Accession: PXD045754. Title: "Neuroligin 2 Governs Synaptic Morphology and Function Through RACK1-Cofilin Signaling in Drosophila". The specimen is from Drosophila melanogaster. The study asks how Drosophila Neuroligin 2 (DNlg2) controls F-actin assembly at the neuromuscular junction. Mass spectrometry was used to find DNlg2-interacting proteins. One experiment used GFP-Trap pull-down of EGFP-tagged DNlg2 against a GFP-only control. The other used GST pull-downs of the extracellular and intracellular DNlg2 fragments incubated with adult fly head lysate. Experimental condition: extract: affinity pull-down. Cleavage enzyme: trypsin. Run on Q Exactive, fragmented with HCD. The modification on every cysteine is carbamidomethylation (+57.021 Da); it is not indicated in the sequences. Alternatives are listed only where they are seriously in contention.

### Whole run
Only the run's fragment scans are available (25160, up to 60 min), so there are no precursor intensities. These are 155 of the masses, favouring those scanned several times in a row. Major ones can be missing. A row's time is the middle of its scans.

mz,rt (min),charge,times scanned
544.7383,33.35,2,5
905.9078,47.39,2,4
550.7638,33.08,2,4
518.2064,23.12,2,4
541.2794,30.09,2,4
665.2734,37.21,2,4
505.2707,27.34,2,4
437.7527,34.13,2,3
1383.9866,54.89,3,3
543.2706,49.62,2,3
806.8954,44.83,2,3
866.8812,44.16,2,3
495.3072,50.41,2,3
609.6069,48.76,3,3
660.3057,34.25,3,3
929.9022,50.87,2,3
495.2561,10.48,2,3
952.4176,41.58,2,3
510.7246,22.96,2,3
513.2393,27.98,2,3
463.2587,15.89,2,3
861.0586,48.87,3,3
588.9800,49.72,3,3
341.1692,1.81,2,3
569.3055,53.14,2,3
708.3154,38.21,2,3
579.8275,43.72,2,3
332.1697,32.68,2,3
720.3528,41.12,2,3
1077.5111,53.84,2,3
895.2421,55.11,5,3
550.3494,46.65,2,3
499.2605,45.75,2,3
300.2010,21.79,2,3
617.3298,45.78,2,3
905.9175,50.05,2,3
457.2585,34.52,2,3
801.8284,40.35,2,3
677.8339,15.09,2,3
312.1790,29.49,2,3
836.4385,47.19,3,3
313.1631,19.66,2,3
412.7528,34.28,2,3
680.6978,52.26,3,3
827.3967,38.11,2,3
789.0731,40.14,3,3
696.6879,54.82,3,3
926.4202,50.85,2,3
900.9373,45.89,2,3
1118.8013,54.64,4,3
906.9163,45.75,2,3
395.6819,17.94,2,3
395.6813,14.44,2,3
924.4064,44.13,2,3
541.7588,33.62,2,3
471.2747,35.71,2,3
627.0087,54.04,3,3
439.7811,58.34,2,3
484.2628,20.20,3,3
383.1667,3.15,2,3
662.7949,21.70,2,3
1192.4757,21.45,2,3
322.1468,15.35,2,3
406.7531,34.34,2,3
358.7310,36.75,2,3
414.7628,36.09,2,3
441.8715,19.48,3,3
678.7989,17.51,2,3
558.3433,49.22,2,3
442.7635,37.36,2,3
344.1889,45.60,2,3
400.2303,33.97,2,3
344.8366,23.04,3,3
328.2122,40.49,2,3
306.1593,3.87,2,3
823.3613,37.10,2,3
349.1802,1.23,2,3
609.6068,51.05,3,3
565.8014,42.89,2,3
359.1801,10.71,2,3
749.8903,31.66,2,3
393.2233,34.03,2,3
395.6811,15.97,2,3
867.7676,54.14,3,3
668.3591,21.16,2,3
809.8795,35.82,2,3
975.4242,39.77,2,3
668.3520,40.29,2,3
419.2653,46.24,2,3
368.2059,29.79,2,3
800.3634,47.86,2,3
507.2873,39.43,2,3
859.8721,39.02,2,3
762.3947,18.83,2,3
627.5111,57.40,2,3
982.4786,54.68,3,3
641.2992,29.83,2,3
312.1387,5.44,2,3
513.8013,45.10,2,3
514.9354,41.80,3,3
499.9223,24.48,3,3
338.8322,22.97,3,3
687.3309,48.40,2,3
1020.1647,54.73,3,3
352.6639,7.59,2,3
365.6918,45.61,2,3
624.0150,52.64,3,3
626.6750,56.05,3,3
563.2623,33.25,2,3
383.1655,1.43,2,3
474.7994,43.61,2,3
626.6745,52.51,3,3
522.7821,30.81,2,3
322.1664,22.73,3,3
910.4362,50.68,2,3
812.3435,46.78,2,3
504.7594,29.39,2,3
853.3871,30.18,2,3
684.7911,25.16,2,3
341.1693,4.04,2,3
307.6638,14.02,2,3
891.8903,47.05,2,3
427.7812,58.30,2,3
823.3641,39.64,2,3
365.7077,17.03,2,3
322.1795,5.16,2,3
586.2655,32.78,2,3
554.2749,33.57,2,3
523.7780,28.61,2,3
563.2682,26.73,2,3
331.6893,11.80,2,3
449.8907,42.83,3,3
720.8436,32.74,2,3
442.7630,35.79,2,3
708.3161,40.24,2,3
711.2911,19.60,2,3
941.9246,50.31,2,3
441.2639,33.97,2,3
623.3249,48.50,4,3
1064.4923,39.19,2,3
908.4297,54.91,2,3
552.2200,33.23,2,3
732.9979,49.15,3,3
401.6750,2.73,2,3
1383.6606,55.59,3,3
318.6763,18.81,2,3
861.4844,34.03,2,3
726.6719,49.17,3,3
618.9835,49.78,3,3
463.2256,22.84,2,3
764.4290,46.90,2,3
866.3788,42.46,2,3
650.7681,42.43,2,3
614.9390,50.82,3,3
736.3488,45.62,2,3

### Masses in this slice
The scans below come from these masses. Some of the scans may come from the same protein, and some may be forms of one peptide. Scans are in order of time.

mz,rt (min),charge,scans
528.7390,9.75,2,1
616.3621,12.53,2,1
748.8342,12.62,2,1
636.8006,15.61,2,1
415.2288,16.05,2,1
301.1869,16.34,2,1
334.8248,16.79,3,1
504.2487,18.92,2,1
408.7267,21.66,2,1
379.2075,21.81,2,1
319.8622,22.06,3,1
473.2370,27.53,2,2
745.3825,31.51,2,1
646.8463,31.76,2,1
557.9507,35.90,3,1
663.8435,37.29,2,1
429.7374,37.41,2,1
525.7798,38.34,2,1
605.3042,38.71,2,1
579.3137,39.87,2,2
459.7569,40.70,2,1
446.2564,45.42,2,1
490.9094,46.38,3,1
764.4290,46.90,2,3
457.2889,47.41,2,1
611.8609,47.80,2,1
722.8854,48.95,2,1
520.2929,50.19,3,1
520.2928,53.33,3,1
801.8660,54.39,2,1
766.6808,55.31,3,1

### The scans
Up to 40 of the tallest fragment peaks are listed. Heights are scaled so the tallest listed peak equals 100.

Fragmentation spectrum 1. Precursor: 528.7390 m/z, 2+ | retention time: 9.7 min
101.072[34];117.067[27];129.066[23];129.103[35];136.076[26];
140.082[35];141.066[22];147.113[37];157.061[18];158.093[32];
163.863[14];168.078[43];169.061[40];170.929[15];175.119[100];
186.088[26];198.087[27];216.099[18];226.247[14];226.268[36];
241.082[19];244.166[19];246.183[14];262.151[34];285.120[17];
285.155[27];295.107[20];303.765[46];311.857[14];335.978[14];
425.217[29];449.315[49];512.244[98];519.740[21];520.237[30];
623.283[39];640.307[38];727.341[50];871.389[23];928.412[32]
Labelled peaks:
175.12  y(1)
512.24  y(4)
727.34  y(6)
168.08  b(2)-H2O
169.06  b(2)-NH3
623.28  y(5)-NH3
640.31  y(5)
101.07  a(1)
262.15  y(2)
928.41  y(9)
158.09  a(2)
425.22  y(3)
198.09  int SQ-H2O
186.09  b(2)
136.08  immonium Y
871.39  y(8)
519.74  p-H2O^2+
216.10  int SQ
Leading candidate: QGGSSQSYSR
Confidence: 0.99
Other possibilities: none
Protein: Eukaryotic translation initiation factor 4H (eIF4H1, X2JC79)

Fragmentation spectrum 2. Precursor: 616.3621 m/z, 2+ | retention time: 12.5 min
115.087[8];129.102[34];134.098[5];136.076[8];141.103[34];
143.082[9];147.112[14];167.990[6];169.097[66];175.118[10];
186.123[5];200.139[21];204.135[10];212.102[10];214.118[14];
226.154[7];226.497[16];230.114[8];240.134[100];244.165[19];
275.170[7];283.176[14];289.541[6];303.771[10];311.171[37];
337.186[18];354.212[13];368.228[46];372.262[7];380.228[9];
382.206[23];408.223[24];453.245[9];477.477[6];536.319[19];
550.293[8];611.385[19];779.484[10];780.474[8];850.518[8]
Labelled peaks:
240.13  b(3)
169.10  b(2)
368.23  int PAAK
311.17  b(4)
141.10  a(2)
129.10  y(1)-H2O
408.22  int PAPAA
382.21  b(5)
200.14  int AK
536.32  int PAPAAK
244.17  y(2)
611.39  y(6)
337.19  int APAP
147.11  y(1)
214.12  int AAA
283.18  a(4)
354.21  a(5)
779.48  y(8)
453.25  b(6)
143.08  int AA
850.52  y(9)
115.09  int AA-CO
550.29  b(7)
372.26  y(3)
226.15  y(2)-H2O
Leading candidate: PAAAAAPAPAAKPK
Confidence: 0.99
Other possibilities: none
Protein: MICOS complex subunit Mic60 (Mitofilin, P91928)

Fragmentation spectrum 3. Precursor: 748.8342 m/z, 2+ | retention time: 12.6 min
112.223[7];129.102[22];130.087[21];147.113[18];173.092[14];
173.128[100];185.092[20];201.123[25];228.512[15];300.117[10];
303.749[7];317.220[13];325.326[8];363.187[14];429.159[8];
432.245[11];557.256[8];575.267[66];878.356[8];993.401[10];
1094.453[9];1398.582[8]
Labelled peaks:
173.13  a(2)
575.27  y(5)
201.12  b(2)
129.10  y(1)-H2O
130.09  y(1)-NH3
147.11  y(1)
363.19  y(3)
300.12  int PDS
993.40  y(9)
1094.45  y(10)
429.16  int SEPD
557.26  y(5)-H2O
Leading candidate: TVTTTDSSEPDSEK
Confidence: 0.90
Other possibilities: none
Protein: Microtubule-associated protein futsch (futsch, Q9W596)

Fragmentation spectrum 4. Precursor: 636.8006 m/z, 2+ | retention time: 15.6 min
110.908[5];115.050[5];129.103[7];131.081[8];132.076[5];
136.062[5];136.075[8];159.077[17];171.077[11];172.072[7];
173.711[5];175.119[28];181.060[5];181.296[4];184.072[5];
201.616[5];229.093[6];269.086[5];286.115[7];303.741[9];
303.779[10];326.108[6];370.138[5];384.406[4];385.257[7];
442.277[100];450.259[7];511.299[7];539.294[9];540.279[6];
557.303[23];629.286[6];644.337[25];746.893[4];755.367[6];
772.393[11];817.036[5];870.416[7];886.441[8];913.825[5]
Labelled peaks:
442.28  y(4)
175.12  y(1)
644.34  y(6)
557.30  y(5)
159.08  b(2)
772.39  y(7)
131.08  a(2)
886.44  y(8)
286.12  int GNN
385.26  y(3)
172.07  int GN
229.09  int NN
755.37  y(7)-NH3
540.28  y(5)-NH3
115.05  int GG
370.14  b(5)-NH3
Leading candidate: TGGGNNQSN(+0.98)GPLR
Confidence: 0.99
Other possibilities: none
Protein: Rasputin (rin, Q9NH72)

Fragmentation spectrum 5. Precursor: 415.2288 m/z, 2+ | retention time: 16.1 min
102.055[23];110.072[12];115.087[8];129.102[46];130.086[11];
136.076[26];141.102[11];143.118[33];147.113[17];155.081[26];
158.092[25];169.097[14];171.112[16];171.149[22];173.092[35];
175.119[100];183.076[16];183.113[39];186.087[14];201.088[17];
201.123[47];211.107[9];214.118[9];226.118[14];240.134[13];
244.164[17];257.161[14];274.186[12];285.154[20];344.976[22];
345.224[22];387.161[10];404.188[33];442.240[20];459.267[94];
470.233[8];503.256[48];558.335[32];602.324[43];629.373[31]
Labelled peaks:
175.12  y(1)
459.27  y(4)
173.09  a(2)
143.12  int AV-CO
558.34  y(5)
629.37  y(6)
158.09  y(1)-NH3
102.06  a(1)
345.22  y(3)
442.24  y(4)-NH3
285.15  int AVN
201.09  b(2)
171.11  int AV
183.08  b(2)-H2O
186.09  int NA
257.16  y(2)-NH3
274.19  y(2)
214.12  int VN
Leading candidate: EAAVNAVR
Confidence: 0.99
Other possibilities: none
Protein: Syncrip, isoform J (Syp, A0A0B4KHT5)

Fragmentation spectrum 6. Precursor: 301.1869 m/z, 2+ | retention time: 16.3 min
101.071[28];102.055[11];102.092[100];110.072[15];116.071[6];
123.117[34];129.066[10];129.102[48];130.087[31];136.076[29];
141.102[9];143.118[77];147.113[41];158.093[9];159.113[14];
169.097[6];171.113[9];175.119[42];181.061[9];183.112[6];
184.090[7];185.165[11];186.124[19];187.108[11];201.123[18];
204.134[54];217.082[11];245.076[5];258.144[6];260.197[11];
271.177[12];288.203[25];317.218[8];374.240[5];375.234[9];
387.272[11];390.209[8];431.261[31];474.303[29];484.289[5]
Labelled peaks:
143.12  a(2)
204.13  y(2)
129.10  y(1)-H2O
147.11  y(1)
130.09  y(1)-NH3
431.26  y(5)
186.12  y(2)-H2O
187.11  y(2)-NH3
171.11  b(2)
317.22  y(3)
374.24  y(4)
Leading candidate: AVGGLGK
Confidence: 0.90
Other possibilities: none
Protein: Dermcidin (DCD, P81605, Homo sapiens), a common contaminant

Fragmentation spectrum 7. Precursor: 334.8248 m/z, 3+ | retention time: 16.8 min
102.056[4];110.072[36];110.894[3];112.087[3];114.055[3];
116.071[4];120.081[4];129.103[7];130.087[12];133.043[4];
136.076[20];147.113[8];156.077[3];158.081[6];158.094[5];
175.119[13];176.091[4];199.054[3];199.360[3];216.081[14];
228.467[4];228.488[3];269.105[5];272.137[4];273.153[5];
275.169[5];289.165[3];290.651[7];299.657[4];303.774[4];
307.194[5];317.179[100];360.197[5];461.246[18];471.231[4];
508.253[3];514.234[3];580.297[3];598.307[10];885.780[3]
Labelled peaks:
110.07  immonium H
461.25  y(4)
175.12  y(1)
598.31  y(5)
290.65  y(5)-H2O^2+
360.20  y(3)
158.09  y(1)-NH3
299.66  y(5)^2+
272.14  y(2)-NH3
133.04  immonium C(cam)
112.09  immonium R-NH3
289.17  y(2)
580.30  y(5)-H2O
Leading candidate: LCMHTANR
Confidence: 0.99
Other possibilities: none
Protein: acetyl-CoA C-acyltransferase (Mtpbeta, O77466)

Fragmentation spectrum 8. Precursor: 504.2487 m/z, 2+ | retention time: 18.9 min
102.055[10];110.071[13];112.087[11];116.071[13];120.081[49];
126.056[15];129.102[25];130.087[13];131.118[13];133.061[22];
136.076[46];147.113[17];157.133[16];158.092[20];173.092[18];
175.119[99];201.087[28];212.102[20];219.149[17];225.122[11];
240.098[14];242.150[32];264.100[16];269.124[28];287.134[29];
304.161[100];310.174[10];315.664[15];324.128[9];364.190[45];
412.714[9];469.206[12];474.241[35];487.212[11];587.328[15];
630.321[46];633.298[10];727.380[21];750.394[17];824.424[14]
Labelled peaks:
175.12  y(1)
136.08  immonium Y
474.24  y(4)
158.09  y(1)-NH3
750.39  y(6)
587.33  y(5)
240.10  b(2)-H2O
112.09  immonium R-NH3
102.06  immonium E
Leading candidate: QEYIGNQR
Confidence: 0.98
Other possibilities: none
Protein: Esterase-6 (Est-6, P08171)

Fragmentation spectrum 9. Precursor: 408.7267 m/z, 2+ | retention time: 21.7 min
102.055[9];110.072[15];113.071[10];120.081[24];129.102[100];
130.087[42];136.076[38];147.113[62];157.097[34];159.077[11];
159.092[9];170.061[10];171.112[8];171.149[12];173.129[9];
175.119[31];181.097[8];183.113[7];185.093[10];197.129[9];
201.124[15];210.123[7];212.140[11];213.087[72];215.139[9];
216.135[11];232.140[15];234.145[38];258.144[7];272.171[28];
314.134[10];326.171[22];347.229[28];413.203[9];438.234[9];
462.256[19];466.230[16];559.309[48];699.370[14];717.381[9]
Labelled peaks:
129.10  a(2)
213.09  int PD
147.11  y(1)
559.31  y(5)
130.09  y(1)-NH3
234.15  y(2)
157.10  b(2)
347.23  y(3)
326.17  int PDL
462.26  y(4)
201.12  int LS
699.37  y(7)-H2O
159.08  int GT
216.14  y(2)-H2O
185.09  int PD-CO
314.13  int TPD
173.13  int LS-CO
717.38  y(7)
413.20  int PDLS
183.11  int LS-H2O
258.14  b(3)
Leading candidate: VGTPDLSK
Confidence: 0.99
Other possibilities: none
Protein: acetyl-CoA C-acyltransferase (Mtpbeta, O77466)

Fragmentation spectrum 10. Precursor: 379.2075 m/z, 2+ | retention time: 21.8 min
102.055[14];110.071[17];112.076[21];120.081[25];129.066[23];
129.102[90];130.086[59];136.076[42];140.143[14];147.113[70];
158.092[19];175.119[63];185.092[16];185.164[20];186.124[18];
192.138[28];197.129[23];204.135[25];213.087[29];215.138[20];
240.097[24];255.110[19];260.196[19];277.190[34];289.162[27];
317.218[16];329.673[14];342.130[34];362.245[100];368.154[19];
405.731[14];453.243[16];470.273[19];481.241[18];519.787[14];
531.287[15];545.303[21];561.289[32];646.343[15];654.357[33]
Labelled peaks:
129.10  y(1)-H2O
147.11  y(1)
130.09  y(1)-NH3
342.13  int PDE
561.29  y(5)
204.14  y(2)
197.13  b(2)
186.12  y(2)-H2O
317.22  y(3)
329.67  y(6)^2+
102.06  immonium E
Leading candidate: VPDELGK
Confidence: 0.98
Other possibilities: none
Protein: GM01152p (Dmel\CG3040, Q9W3T9)

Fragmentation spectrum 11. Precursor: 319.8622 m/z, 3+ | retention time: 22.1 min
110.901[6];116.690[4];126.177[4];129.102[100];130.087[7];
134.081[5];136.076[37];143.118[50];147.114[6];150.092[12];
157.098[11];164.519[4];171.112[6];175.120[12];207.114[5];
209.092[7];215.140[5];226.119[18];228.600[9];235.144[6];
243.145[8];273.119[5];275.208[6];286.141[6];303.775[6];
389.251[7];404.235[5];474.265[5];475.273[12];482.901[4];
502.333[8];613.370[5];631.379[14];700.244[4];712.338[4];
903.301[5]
Labelled peaks:
129.10  y(1)-H2O
143.12  a(2)
631.38  y(5)
502.33  y(4)
130.09  y(1)-NH3
389.25  y(3)
275.21  y(2)
171.11  b(2)
147.11  y(1)
286.14  int GVE
613.37  y(5)-H2O
Leading candidate: AVGVELNKK
Confidence: 0.99
Other possibilities: none
Protein: Glutathione S-transferase D1 (GstD1, P20432)

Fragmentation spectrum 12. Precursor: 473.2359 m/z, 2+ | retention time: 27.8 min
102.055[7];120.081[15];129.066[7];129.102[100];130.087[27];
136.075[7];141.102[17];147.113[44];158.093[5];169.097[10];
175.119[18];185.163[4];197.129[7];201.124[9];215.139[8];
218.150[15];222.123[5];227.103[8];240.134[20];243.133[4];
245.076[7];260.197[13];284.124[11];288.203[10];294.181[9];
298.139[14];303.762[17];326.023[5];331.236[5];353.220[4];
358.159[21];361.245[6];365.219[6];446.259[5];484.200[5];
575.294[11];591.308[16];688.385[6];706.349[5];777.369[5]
Labelled peaks:
129.10  y(1)-H2O
147.11  y(1)
130.09  y(1)-NH3
240.13  b(3)
141.10  a(2)
591.31  y(5)
120.08  immonium F
298.14  int PEA
284.12  int PAD
169.10  b(2)
294.18  y(2)
102.06  immonium E
365.22  y(3)
706.35  y(6)
222.12  b(3)-H2O
777.37  y(7)
Leading candidate: APADPEAFK
Confidence: 0.99
Other possibilities: none
Protein: Glutathione S-transferase D1 (GstD1, P20432)

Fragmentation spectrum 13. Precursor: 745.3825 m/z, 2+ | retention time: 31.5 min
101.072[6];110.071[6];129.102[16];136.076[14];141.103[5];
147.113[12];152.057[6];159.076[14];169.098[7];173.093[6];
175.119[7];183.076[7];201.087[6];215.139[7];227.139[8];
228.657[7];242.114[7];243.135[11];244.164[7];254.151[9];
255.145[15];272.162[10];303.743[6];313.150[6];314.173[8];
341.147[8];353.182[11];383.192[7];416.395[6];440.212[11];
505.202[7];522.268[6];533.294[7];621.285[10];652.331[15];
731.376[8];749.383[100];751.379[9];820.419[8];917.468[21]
Labelled peaks:
749.38  y(7)
917.47  y(9)
129.10  y(1)-H2O
652.33  y(6)
136.08  immonium Y
159.08  b(2)
147.11  y(1)
243.14  int IE
353.18  int APPS
440.21  int PPSAS
272.16  b(3)
254.15  b(3)-H2O
314.17  int AIE
820.42  y(8)
731.38  y(7)-H2O
183.08  int EA-H2O
383.19  b(4)-H2O
169.10  int PA
215.14  int IE-CO
244.16  a(3)
201.09  int EA
173.09  int AT
141.10  int PA-CO
Leading candidate: SAIEATPAPPSASYK
Confidence: 0.99
Other possibilities: none
Protein: Microtubule-associated protein futsch (futsch, Q9W596)

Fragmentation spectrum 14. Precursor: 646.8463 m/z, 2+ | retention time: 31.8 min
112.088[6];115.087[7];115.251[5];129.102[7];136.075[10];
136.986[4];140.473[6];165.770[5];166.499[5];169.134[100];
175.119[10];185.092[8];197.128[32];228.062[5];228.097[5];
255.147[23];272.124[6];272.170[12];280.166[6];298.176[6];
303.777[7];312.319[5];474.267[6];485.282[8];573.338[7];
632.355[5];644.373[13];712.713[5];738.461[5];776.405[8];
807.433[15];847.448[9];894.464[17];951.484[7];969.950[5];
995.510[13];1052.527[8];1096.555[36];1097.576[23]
Labelled peaks:
169.13  a(2)
1096.56  y(10)
197.13  b(2)
255.15  y(2)-NH3
894.46  y(8)
807.43  y(7)
995.51  y(9)
644.37  y(6)
272.17  y(2)
175.12  y(1)
136.08  immonium Y
573.34  y(5)
298.18  b(3)
280.17  b(3)-H2O
474.27  y(4)
112.09  immonium R-NH3
Leading candidate: PVTTSYAVTTPR
Confidence: 0.99
Other possibilities: none
Protein: Protein anoxia up-regulated (fau, C0HK95)

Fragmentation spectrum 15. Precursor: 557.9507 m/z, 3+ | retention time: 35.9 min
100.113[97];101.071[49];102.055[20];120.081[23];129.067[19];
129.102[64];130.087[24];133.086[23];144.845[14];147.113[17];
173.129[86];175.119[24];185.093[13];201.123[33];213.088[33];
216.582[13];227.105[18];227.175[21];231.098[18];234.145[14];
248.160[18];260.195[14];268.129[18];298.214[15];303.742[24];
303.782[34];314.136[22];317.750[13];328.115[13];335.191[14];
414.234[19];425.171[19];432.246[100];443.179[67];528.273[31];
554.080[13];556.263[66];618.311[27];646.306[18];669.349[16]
Labelled peaks:
432.25  y(4)
443.18  b(4)
556.26  b(5)
129.10  y(1)-H2O
213.09  b(2)
618.31  y(6)
130.09  y(1)-NH3
314.14  b(3)
102.06  immonium E
425.17  b(4)-H2O
414.23  y(4)-H2O
248.16  y(2)
147.11  y(1)
669.35  b(6)
335.19  y(3)
185.09  a(2)
Leading candidate: PDTEIIVTNAGEPSTK
Confidence: 0.99
Other possibilities: none
Protein: BcDNA.GH08860 (Tps1, Q9Y119)

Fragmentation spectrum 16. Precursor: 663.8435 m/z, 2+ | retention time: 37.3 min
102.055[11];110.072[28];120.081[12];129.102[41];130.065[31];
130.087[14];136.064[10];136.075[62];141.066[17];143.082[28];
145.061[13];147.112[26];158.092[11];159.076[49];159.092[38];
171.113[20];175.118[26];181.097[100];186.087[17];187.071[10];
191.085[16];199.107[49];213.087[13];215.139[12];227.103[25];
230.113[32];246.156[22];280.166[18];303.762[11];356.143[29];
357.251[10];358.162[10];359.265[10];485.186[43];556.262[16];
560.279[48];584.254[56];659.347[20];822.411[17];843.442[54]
Labelled peaks:
843.44  y(7)
159.08  a(2)
129.10  y(1)-H2O
147.11  y(1)
130.09  y(1)-NH3
102.06  immonium E
187.07  b(2)
359.27  y(3)
Leading candidate: GEPTVPEEEVIK
Confidence: 0.90
Other possibilities: none
Protein: Eukaryotic translation initiation factor 3 subunit H (eIF3h, Q9U9Q4)

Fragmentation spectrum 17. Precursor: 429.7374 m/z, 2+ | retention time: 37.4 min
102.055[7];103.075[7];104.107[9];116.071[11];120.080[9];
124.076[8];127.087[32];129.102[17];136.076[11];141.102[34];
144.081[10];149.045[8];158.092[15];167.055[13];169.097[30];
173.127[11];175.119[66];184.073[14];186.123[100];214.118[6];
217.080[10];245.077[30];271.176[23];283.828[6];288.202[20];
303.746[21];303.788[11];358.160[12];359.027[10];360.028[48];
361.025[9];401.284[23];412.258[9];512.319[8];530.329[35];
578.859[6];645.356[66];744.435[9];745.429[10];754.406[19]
Labelled peaks:
186.12  a(2)
645.36  y(5)
175.12  y(1)
530.33  y(4)
245.08  int DE
271.18  y(2)-NH3
401.28  y(3)
288.20  y(2)
158.09  y(1)-NH3
358.16  int DEI
217.08  int DE-CO
512.32  y(4)-H2O
102.06  immonium E
214.12  b(2)
Leading candidate: NVDEILR
Confidence: 0.95
Other possibilities: none
Protein: 1-Cys peroxiredoxin (Prx6c, Q9GPQ0)

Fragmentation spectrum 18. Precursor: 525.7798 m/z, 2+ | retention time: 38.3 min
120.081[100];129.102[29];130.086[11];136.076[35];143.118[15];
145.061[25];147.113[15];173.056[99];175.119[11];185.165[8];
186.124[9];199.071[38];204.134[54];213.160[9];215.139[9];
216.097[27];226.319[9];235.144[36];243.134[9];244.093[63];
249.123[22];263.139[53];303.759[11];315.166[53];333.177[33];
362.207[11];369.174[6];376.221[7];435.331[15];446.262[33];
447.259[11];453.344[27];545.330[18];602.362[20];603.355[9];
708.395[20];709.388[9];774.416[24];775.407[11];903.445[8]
Labelled peaks:
173.06  b(2)
244.09  b(3)
204.13  y(2)
315.17  y(3)-H2O
263.14  int VY
235.14  int VY-CO
136.08  immonium Y
333.18  y(3)
446.26  y(4)
129.10  y(1)-H2O
216.10  a(3)
145.06  a(2)
708.40  y(6)
545.33  y(5)
147.11  y(1)
362.21  int VYV
130.09  y(1)-NH3
243.13  int IE
186.12  y(2)-H2O
213.16  int VI
215.14  int IE-CO
185.17  int VI-CO
376.22  int YVI
Leading candidate: N(+0.98)GAVYVIEGK
Confidence: 0.98
Other possibilities: none
Protein: Fat body protein 2 (Pdh, Q9VV42)

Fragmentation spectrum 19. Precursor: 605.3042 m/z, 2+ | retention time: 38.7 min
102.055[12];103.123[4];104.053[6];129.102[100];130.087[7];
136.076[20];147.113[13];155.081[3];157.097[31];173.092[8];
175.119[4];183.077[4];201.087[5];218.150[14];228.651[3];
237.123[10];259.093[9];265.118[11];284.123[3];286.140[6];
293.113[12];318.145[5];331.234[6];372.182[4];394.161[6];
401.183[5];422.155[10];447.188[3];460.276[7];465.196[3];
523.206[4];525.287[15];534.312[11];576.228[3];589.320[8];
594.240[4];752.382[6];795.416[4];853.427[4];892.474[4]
Labelled peaks:
129.10  a(2)
157.10  b(2)
136.08  immonium Y
218.15  y(2)
147.11  y(1)
293.11  int YE
102.06  immonium E
265.12  int TY
237.12  int TY-CO
422.16  int YEE
259.09  int EE
589.32  y(5)
173.09  int AT
460.28  y(4)
130.09  y(1)-NH3
286.14  b(3)
331.23  y(3)
752.38  y(6)
394.16  int TYE
201.09  int EA
523.21  int TYEE
183.08  int EA-H2O
853.43  y(7)
155.08  int AT-H2O
465.20  int EATY
Leading candidate: GVEATYEEIAK
Confidence: 0.99
Other possibilities: none
Protein: Fat body protein 2 (Pdh, Q9VV42)

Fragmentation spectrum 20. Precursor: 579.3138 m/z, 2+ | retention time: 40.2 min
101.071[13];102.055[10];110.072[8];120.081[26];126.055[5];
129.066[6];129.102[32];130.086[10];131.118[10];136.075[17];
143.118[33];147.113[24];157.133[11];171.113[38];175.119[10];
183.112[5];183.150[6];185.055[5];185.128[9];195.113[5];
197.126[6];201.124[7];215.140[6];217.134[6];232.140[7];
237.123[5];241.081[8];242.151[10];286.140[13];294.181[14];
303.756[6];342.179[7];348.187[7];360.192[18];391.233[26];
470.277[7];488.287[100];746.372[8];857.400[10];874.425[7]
Labelled peaks:
488.29  y(4)
171.11  b(2)
143.12  a(2)
129.10  y(1)-H2O
120.08  immonium F
391.23  y(3)
147.11  y(1)
294.18  y(2)
101.07  immonium Q
157.13  int AL-CO
242.15  int LQ
102.06  immonium E
130.09  y(1)-NH3
857.40  y(7)-NH3
185.13  int AL
746.37  y(6)
874.43  y(7)
470.28  y(4)-H2O
342.18  int PPF
195.11  int PP
Leading candidate: VALQEEPPFK
Confidence: 0.99
Other possibilities: none
Protein: MICOS complex subunit Mic60 (Mitofilin, P91928)

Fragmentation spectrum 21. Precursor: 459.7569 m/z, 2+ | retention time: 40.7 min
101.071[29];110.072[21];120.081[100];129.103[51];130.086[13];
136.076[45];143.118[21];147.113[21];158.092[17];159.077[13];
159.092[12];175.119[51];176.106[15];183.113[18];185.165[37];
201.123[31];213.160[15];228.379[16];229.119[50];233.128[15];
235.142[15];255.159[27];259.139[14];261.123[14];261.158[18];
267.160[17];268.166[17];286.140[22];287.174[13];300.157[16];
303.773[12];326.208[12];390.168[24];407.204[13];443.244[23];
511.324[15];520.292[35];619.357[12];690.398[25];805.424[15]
Labelled peaks:
175.12  y(1)
229.12  b(2)
520.29  y(4)
201.12  a(2)
690.40  y(6)
286.14  int DAV
158.09  y(1)-NH3
300.16  b(3)
805.42  y(7)
259.14  y(2)-NH3
407.20  y(3)
619.36  y(5)
Leading candidate: LDAVLMTR
Confidence: 0.99
Other possibilities: none
Protein: Microtubule-associated protein futsch (futsch, Q9W596)

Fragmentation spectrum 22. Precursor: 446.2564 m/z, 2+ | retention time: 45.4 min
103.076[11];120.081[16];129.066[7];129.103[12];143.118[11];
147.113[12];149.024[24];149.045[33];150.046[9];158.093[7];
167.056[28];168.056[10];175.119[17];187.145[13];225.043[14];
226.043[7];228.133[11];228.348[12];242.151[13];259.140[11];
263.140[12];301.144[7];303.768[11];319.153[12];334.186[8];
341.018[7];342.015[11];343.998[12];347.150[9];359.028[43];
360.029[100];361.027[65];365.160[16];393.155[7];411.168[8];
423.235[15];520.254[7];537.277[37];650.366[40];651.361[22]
Labelled peaks:
650.37  y(5)
537.28  y(4)
175.12  y(1)
120.08  immonium F
423.24  y(3)
242.15  b(3)
259.14  y(2)-NH3
520.25  y(4)-NH3
158.09  y(1)-NH3
129.07  b(2)
Leading candidate: AGIINFTR
Confidence: 0.98
Other possibilities: none
Protein: Fat body protein 2 (Pdh, Q9VV42)

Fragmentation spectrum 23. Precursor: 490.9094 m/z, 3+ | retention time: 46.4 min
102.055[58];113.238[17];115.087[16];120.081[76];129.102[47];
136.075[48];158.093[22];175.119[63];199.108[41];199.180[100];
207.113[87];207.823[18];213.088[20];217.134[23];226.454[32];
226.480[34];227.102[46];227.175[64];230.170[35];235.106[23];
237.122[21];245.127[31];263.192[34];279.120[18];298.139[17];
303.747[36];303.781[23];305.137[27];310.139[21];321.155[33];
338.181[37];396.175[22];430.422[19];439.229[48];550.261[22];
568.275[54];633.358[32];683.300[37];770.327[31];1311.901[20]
Labelled peaks:
199.18  a(2)
120.08  immonium F
227.18  b(2)
175.12  y(1)
102.06  immonium E
568.28  y(4)
136.08  immonium Y
439.23  y(3)
227.10  int PE
199.11  int PE-CO
683.30  y(5)
338.18  y(2)
321.16  y(2)-NH3
770.33  y(6)
245.13  int FP
217.13  int FP-CO
550.26  y(4)-H2O
158.09  y(1)-NH3
Leading candidate: IIFPETSDETYR
Confidence: 0.99
Other possibilities: none
Protein: Fat body protein 2 (Pdh, Q9VV42)

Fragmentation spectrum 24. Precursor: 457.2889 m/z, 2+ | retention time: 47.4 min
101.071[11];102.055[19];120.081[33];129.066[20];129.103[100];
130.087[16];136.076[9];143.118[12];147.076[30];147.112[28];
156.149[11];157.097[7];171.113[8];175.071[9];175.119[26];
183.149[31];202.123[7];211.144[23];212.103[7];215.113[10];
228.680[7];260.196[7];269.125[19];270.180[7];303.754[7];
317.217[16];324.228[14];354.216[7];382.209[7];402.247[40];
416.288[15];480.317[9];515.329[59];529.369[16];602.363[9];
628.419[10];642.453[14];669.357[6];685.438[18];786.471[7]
Labelled peaks:
129.10  y(1)-H2O
147.08  a(2)
147.11  y(1)
317.22  y(3)
529.37  y(5)
130.09  y(1)-NH3
416.29  y(4)
642.45  y(6)
324.23  int PLL
175.07  b(2)
480.32  int PLLVG
270.18  int LVG
260.20  y(2)
Leading candidate: SSPLLVGIK
Confidence: 0.99
Other possibilities: none
Protein: glutamine--fructose-6-phosphate transaminase (isomerizing) (Gfat2, Q32KF3)

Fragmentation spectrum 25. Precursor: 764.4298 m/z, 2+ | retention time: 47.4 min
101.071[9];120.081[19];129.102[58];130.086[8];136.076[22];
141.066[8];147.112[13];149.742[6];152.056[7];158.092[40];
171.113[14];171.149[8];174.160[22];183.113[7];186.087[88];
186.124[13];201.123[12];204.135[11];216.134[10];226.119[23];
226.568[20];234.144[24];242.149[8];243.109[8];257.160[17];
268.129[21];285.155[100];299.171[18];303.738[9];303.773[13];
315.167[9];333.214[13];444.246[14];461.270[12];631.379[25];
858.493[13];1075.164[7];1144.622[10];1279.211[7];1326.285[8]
Labelled peaks:
285.16  b(3)
186.09  b(2)
129.10  y(1)-H2O
158.09  a(2)
631.38  y(6)
234.14  y(2)
268.13  b(3)-NH3
299.17  int GLQ
257.16  a(3)
171.11  int AV
444.25  y(4)-NH3
147.11  y(1)
858.49  y(9)
333.21  y(3)
461.27  y(4)
201.12  int VT
216.13  y(2)-H2O
1144.62  y(13)
101.07  immonium Q
315.17  int QVS
130.09  y(1)-NH3
243.11  int GGAG
242.15  int LQ
183.11  int VT-H2O
Leading candidate: NAVVTGGAGGIGLQVSK
Confidence: 0.99
Other possibilities: none
Protein: Fat body protein 2 (Pdh, Q9VV42)

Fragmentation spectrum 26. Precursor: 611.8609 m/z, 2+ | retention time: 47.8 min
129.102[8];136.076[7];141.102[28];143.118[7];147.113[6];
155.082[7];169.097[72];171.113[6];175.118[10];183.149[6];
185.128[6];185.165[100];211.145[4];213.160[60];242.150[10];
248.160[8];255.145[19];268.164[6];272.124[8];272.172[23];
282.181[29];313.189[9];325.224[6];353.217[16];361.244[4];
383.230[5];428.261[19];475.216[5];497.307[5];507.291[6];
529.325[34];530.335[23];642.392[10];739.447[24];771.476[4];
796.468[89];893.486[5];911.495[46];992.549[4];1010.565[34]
Labelled peaks:
185.17  a(2)
796.47  y(8)
213.16  b(2)
911.50  y(9)
1010.57  y(10)
739.45  y(7)
272.17  y(2)
428.26  y(4)
255.15  y(2)-NH3
175.12  y(1)
642.39  y(6)
313.19  y(6)-NH3^2+
272.12  int VDG
155.08  int GP
268.16  int GPL
183.15  int PL-CO
893.49  y(9)-H2O
992.55  y(10)-H2O
211.15  int PL
Leading candidate: VLVDGPLTGVPR
Confidence: 0.99
Other possibilities: none
Protein: Large ribosomal subunit protein eL14 (RpL14, P55841)

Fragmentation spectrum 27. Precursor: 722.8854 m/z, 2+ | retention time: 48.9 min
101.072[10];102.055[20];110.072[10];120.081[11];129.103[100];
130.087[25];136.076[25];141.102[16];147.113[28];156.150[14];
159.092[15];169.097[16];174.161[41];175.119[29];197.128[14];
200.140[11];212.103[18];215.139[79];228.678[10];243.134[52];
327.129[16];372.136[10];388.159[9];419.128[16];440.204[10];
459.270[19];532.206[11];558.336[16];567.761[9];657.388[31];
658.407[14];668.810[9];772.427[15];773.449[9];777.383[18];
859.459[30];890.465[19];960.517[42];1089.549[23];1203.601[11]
Labelled peaks:
215.14  a(2)
243.13  b(2)
960.52  y(9)
859.46  y(8)
175.12  y(1)
1089.55  y(10)
102.06  a(1)
459.27  y(4)
558.34  y(5)
772.43  y(7)
Leading candidate: ELLETSDVVGNIR
Confidence: 0.99
Other possibilities: none
Protein: Microtubule-associated protein futsch (futsch, Q9W596)

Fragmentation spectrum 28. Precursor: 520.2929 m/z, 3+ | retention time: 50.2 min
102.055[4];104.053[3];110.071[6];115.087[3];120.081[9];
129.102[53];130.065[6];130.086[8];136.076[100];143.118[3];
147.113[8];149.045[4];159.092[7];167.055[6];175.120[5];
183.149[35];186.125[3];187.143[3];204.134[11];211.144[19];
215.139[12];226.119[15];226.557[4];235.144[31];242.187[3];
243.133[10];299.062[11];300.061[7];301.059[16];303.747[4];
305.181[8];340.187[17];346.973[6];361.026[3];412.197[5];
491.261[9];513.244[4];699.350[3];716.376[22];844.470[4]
Labelled peaks:
136.08  immonium Y
129.10  y(1)-H2O
183.15  int PL-CO
235.14  a(2)
716.38  y(6)
211.14  int PL
340.19  int PLE
226.12  int PQ
215.14  int LE-CO
204.13  y(2)
243.13  int LE
491.26  y(4)
130.09  y(1)-NH3
147.11  y(1)
305.18  y(3)
159.09  immonium W
412.20  int PQW
844.47  y(7)
102.06  immonium E
513.24  int PQWT
242.19  int IK
699.35  y(6)-NH3
186.13  y(2)-H2O
Leading candidate: VYPLEIKPQWTGK
Confidence: 0.99
Other possibilities: none
Protein: Fat body protein 2 (Pdh, Q9VV42)

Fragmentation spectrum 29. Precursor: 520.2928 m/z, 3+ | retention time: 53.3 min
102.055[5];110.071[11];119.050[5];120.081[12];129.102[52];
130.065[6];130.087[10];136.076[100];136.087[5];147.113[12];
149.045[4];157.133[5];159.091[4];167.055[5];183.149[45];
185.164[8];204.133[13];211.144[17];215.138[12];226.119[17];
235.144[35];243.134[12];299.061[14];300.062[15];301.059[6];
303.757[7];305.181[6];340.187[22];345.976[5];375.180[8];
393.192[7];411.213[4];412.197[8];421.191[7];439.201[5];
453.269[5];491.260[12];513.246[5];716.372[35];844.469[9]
The same precursor as scan 28, but 3 min later. Shared peaks include that scan's y(1), y(2), y(3), y(4), y(6) and y(7).
Labelled peaks:
136.08  immonium Y
129.10  y(1)-H2O
183.15  int PL-CO
235.14  a(2)
716.37  y(6)
340.19  int PLE
211.14  int PL
226.12  int PQ
204.13  y(2)
491.26  y(4)
243.13  int LE
215.14  int LE-CO
147.11  y(1)
130.09  y(1)-NH3
844.47  y(7)
412.20  int PQW
305.18  y(3)
102.06  immonium E
513.25  int PQWT
453.27  int PLEI
159.09  immonium W
Leading candidate: VYPLEIKPQWTGK
Confidence: 0.99
Other possibilities: none
Protein: Fat body protein 2 (Pdh, Q9VV42)

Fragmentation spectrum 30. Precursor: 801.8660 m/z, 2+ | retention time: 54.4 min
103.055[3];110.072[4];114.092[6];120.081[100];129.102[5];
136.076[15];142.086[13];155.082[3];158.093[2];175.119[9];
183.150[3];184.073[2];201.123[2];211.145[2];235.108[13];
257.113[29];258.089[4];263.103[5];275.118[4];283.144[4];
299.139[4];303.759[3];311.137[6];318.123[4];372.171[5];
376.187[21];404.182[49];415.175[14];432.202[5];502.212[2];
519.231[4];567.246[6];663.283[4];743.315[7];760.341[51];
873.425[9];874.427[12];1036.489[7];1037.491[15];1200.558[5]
Labelled peaks:
120.08  immonium F
760.34  y(7)
404.18  b(3)
257.11  b(2)
376.19  a(3)
136.08  immonium Y
415.18  y(3)-NH3
142.09  b(1)
235.11  int DF-CO
175.12  y(1)
873.43  y(8)
1036.49  y(9)
743.32  y(7)-NH3
567.25  b(4)
114.09  a(1)
311.14  int FY
432.20  y(3)
263.10  int DF
283.14  int FY-CO
258.09  int PC
663.28  y(6)
519.23  y(4)
318.12  y(2)-NH3
183.15  int LP-CO
155.08  int PG
502.21  y(4)-NH3
158.09  y(1)-NH3
211.15  int LP
Leading candidate: (+42.01)-VDFYYLPGSSPCR
Confidence: 0.99
Other possibilities: none
Protein: Glutathione S-transferase D1 (GstD1, P20432)

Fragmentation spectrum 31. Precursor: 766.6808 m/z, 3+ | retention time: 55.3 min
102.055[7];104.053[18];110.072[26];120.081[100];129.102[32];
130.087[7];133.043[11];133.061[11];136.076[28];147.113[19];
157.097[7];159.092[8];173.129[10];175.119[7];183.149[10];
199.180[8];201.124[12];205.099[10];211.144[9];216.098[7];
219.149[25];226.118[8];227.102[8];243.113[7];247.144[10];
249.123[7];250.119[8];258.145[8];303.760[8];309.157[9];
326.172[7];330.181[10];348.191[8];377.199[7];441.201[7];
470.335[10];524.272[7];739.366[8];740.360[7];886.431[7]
Labelled peaks:
120.08  immonium F
129.10  y(1)-H2O
219.15  a(2)
147.11  y(1)
104.05  immonium M
201.12  int VT
133.04  immonium C(cam)
330.18  b(3)-H2O
247.14  b(2)
173.13  int VT-CO
739.37  y(6)
226.12  int PGA
348.19  b(3)
258.15  y(2)-H2O
102.06  immonium E
377.20  y(3)
249.12  int FT
130.09  y(1)-NH3
886.43  y(7)
216.10  int TN
524.27  y(4)
Leading candidate: FVTVCPGATMTDMFTNFTEK picked at isotope +1
Confidence: 0.90
Other possibilities: none
Protein: Fat body protein 2 (Pdh, Q9VV42)

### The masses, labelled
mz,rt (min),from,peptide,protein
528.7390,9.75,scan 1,QGGSSQSYSR,eIF4H1
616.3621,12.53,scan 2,PAAAAAPAPAAKPK,Mitofilin
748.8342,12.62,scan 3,TVTTTDSSEPDSEK,futsch
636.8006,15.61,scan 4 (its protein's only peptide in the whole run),TGGGNNQSN(+0.98)GPLR,rin (rests on one peptide)
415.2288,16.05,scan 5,EAAVNAVR,Syp
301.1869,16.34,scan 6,AVGGLGK,"DCD of Homo sapiens, a contaminant"
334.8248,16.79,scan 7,LCMHTANR,Mtpbeta
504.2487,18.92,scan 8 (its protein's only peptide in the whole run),QEYIGNQR,Est-6 (rests on one peptide)
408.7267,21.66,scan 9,VGTPDLSK,Mtpbeta
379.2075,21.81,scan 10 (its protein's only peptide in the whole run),VPDELGK,GM01152p (Q9W3T9) (rests on one peptide)
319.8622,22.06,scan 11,AVGVELNKK,GstD1
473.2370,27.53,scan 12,APADPEAFK,GstD1
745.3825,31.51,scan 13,SAIEATPAPPSASYK,futsch
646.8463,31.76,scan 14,PVTTSYAVTTPR,fau
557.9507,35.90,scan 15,PDTEIIVTNAGEPSTK,Tps1
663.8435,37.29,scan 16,GEPTVPEEEVIK,eIF3h
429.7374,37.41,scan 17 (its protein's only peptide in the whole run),NVDEILR,Prx6c (rests on one peptide)
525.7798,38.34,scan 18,N(+0.98)GAVYVIEGK,Pdh
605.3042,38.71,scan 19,GVEATYEEIAK,Pdh
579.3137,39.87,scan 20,VALQEEPPFK,Mitofilin
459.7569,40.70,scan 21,LDAVLMTR,futsch
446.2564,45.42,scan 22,AGIINFTR,Pdh
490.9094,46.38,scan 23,IIFPETSDETYR,Pdh
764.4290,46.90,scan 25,NAVVTGGAGGIGLQVSK,Pdh
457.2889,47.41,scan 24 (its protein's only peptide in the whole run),SSPLLVGIK,Gfat2 (rests on one peptide)
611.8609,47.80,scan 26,VLVDGPLTGVPR,RpL14
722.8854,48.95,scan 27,ELLETSDVVGNIR,futsch
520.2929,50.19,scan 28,VYPLEIKPQWTGK,Pdh
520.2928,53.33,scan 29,VYPLEIKPQWTGK,Pdh
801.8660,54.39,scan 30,(+42.01)-VDFYYLPGSSPCR,GstD1
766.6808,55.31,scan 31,FVTVCPGATMTDMFTNFTEK picked at isotope +1,Pdh

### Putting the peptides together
- Scans 2 and 20: 2 peptides of MICOS complex subunit Mic60 (Mitofilin, P91928). These scans cover residues 114-123 and 202-215 of its 739 residues.
- Scans 3, 13, 21 and 27: 4 peptides of Microtubule-associated protein futsch (futsch, Q9W596). These scans cover residues 320-332, 380-387, 595-609 and 5036-5049 of its 5495 residues.
- Scans 7 and 9: 2 peptides of acetyl-CoA C-acyltransferase (Mtpbeta, O77466). These scans cover residues 400-407 and 428-435 of its 469 residues.
- Scans 11, 12 and 30: 3 peptides of Glutathione S-transferase D1 (GstD1, P20432). These scans cover residues 2-14, 22-30 and 121-129 of its 209 residues.
- Scans 18, 19, 22, 23, 25, 28, 29 and 31: 7 peptides of Fat body protein 2 (Pdh, Q9VV42). These scans cover residues 24-40, 86-96, 172-179, 194-225, 251-260 and 262-274 of its 278 residues.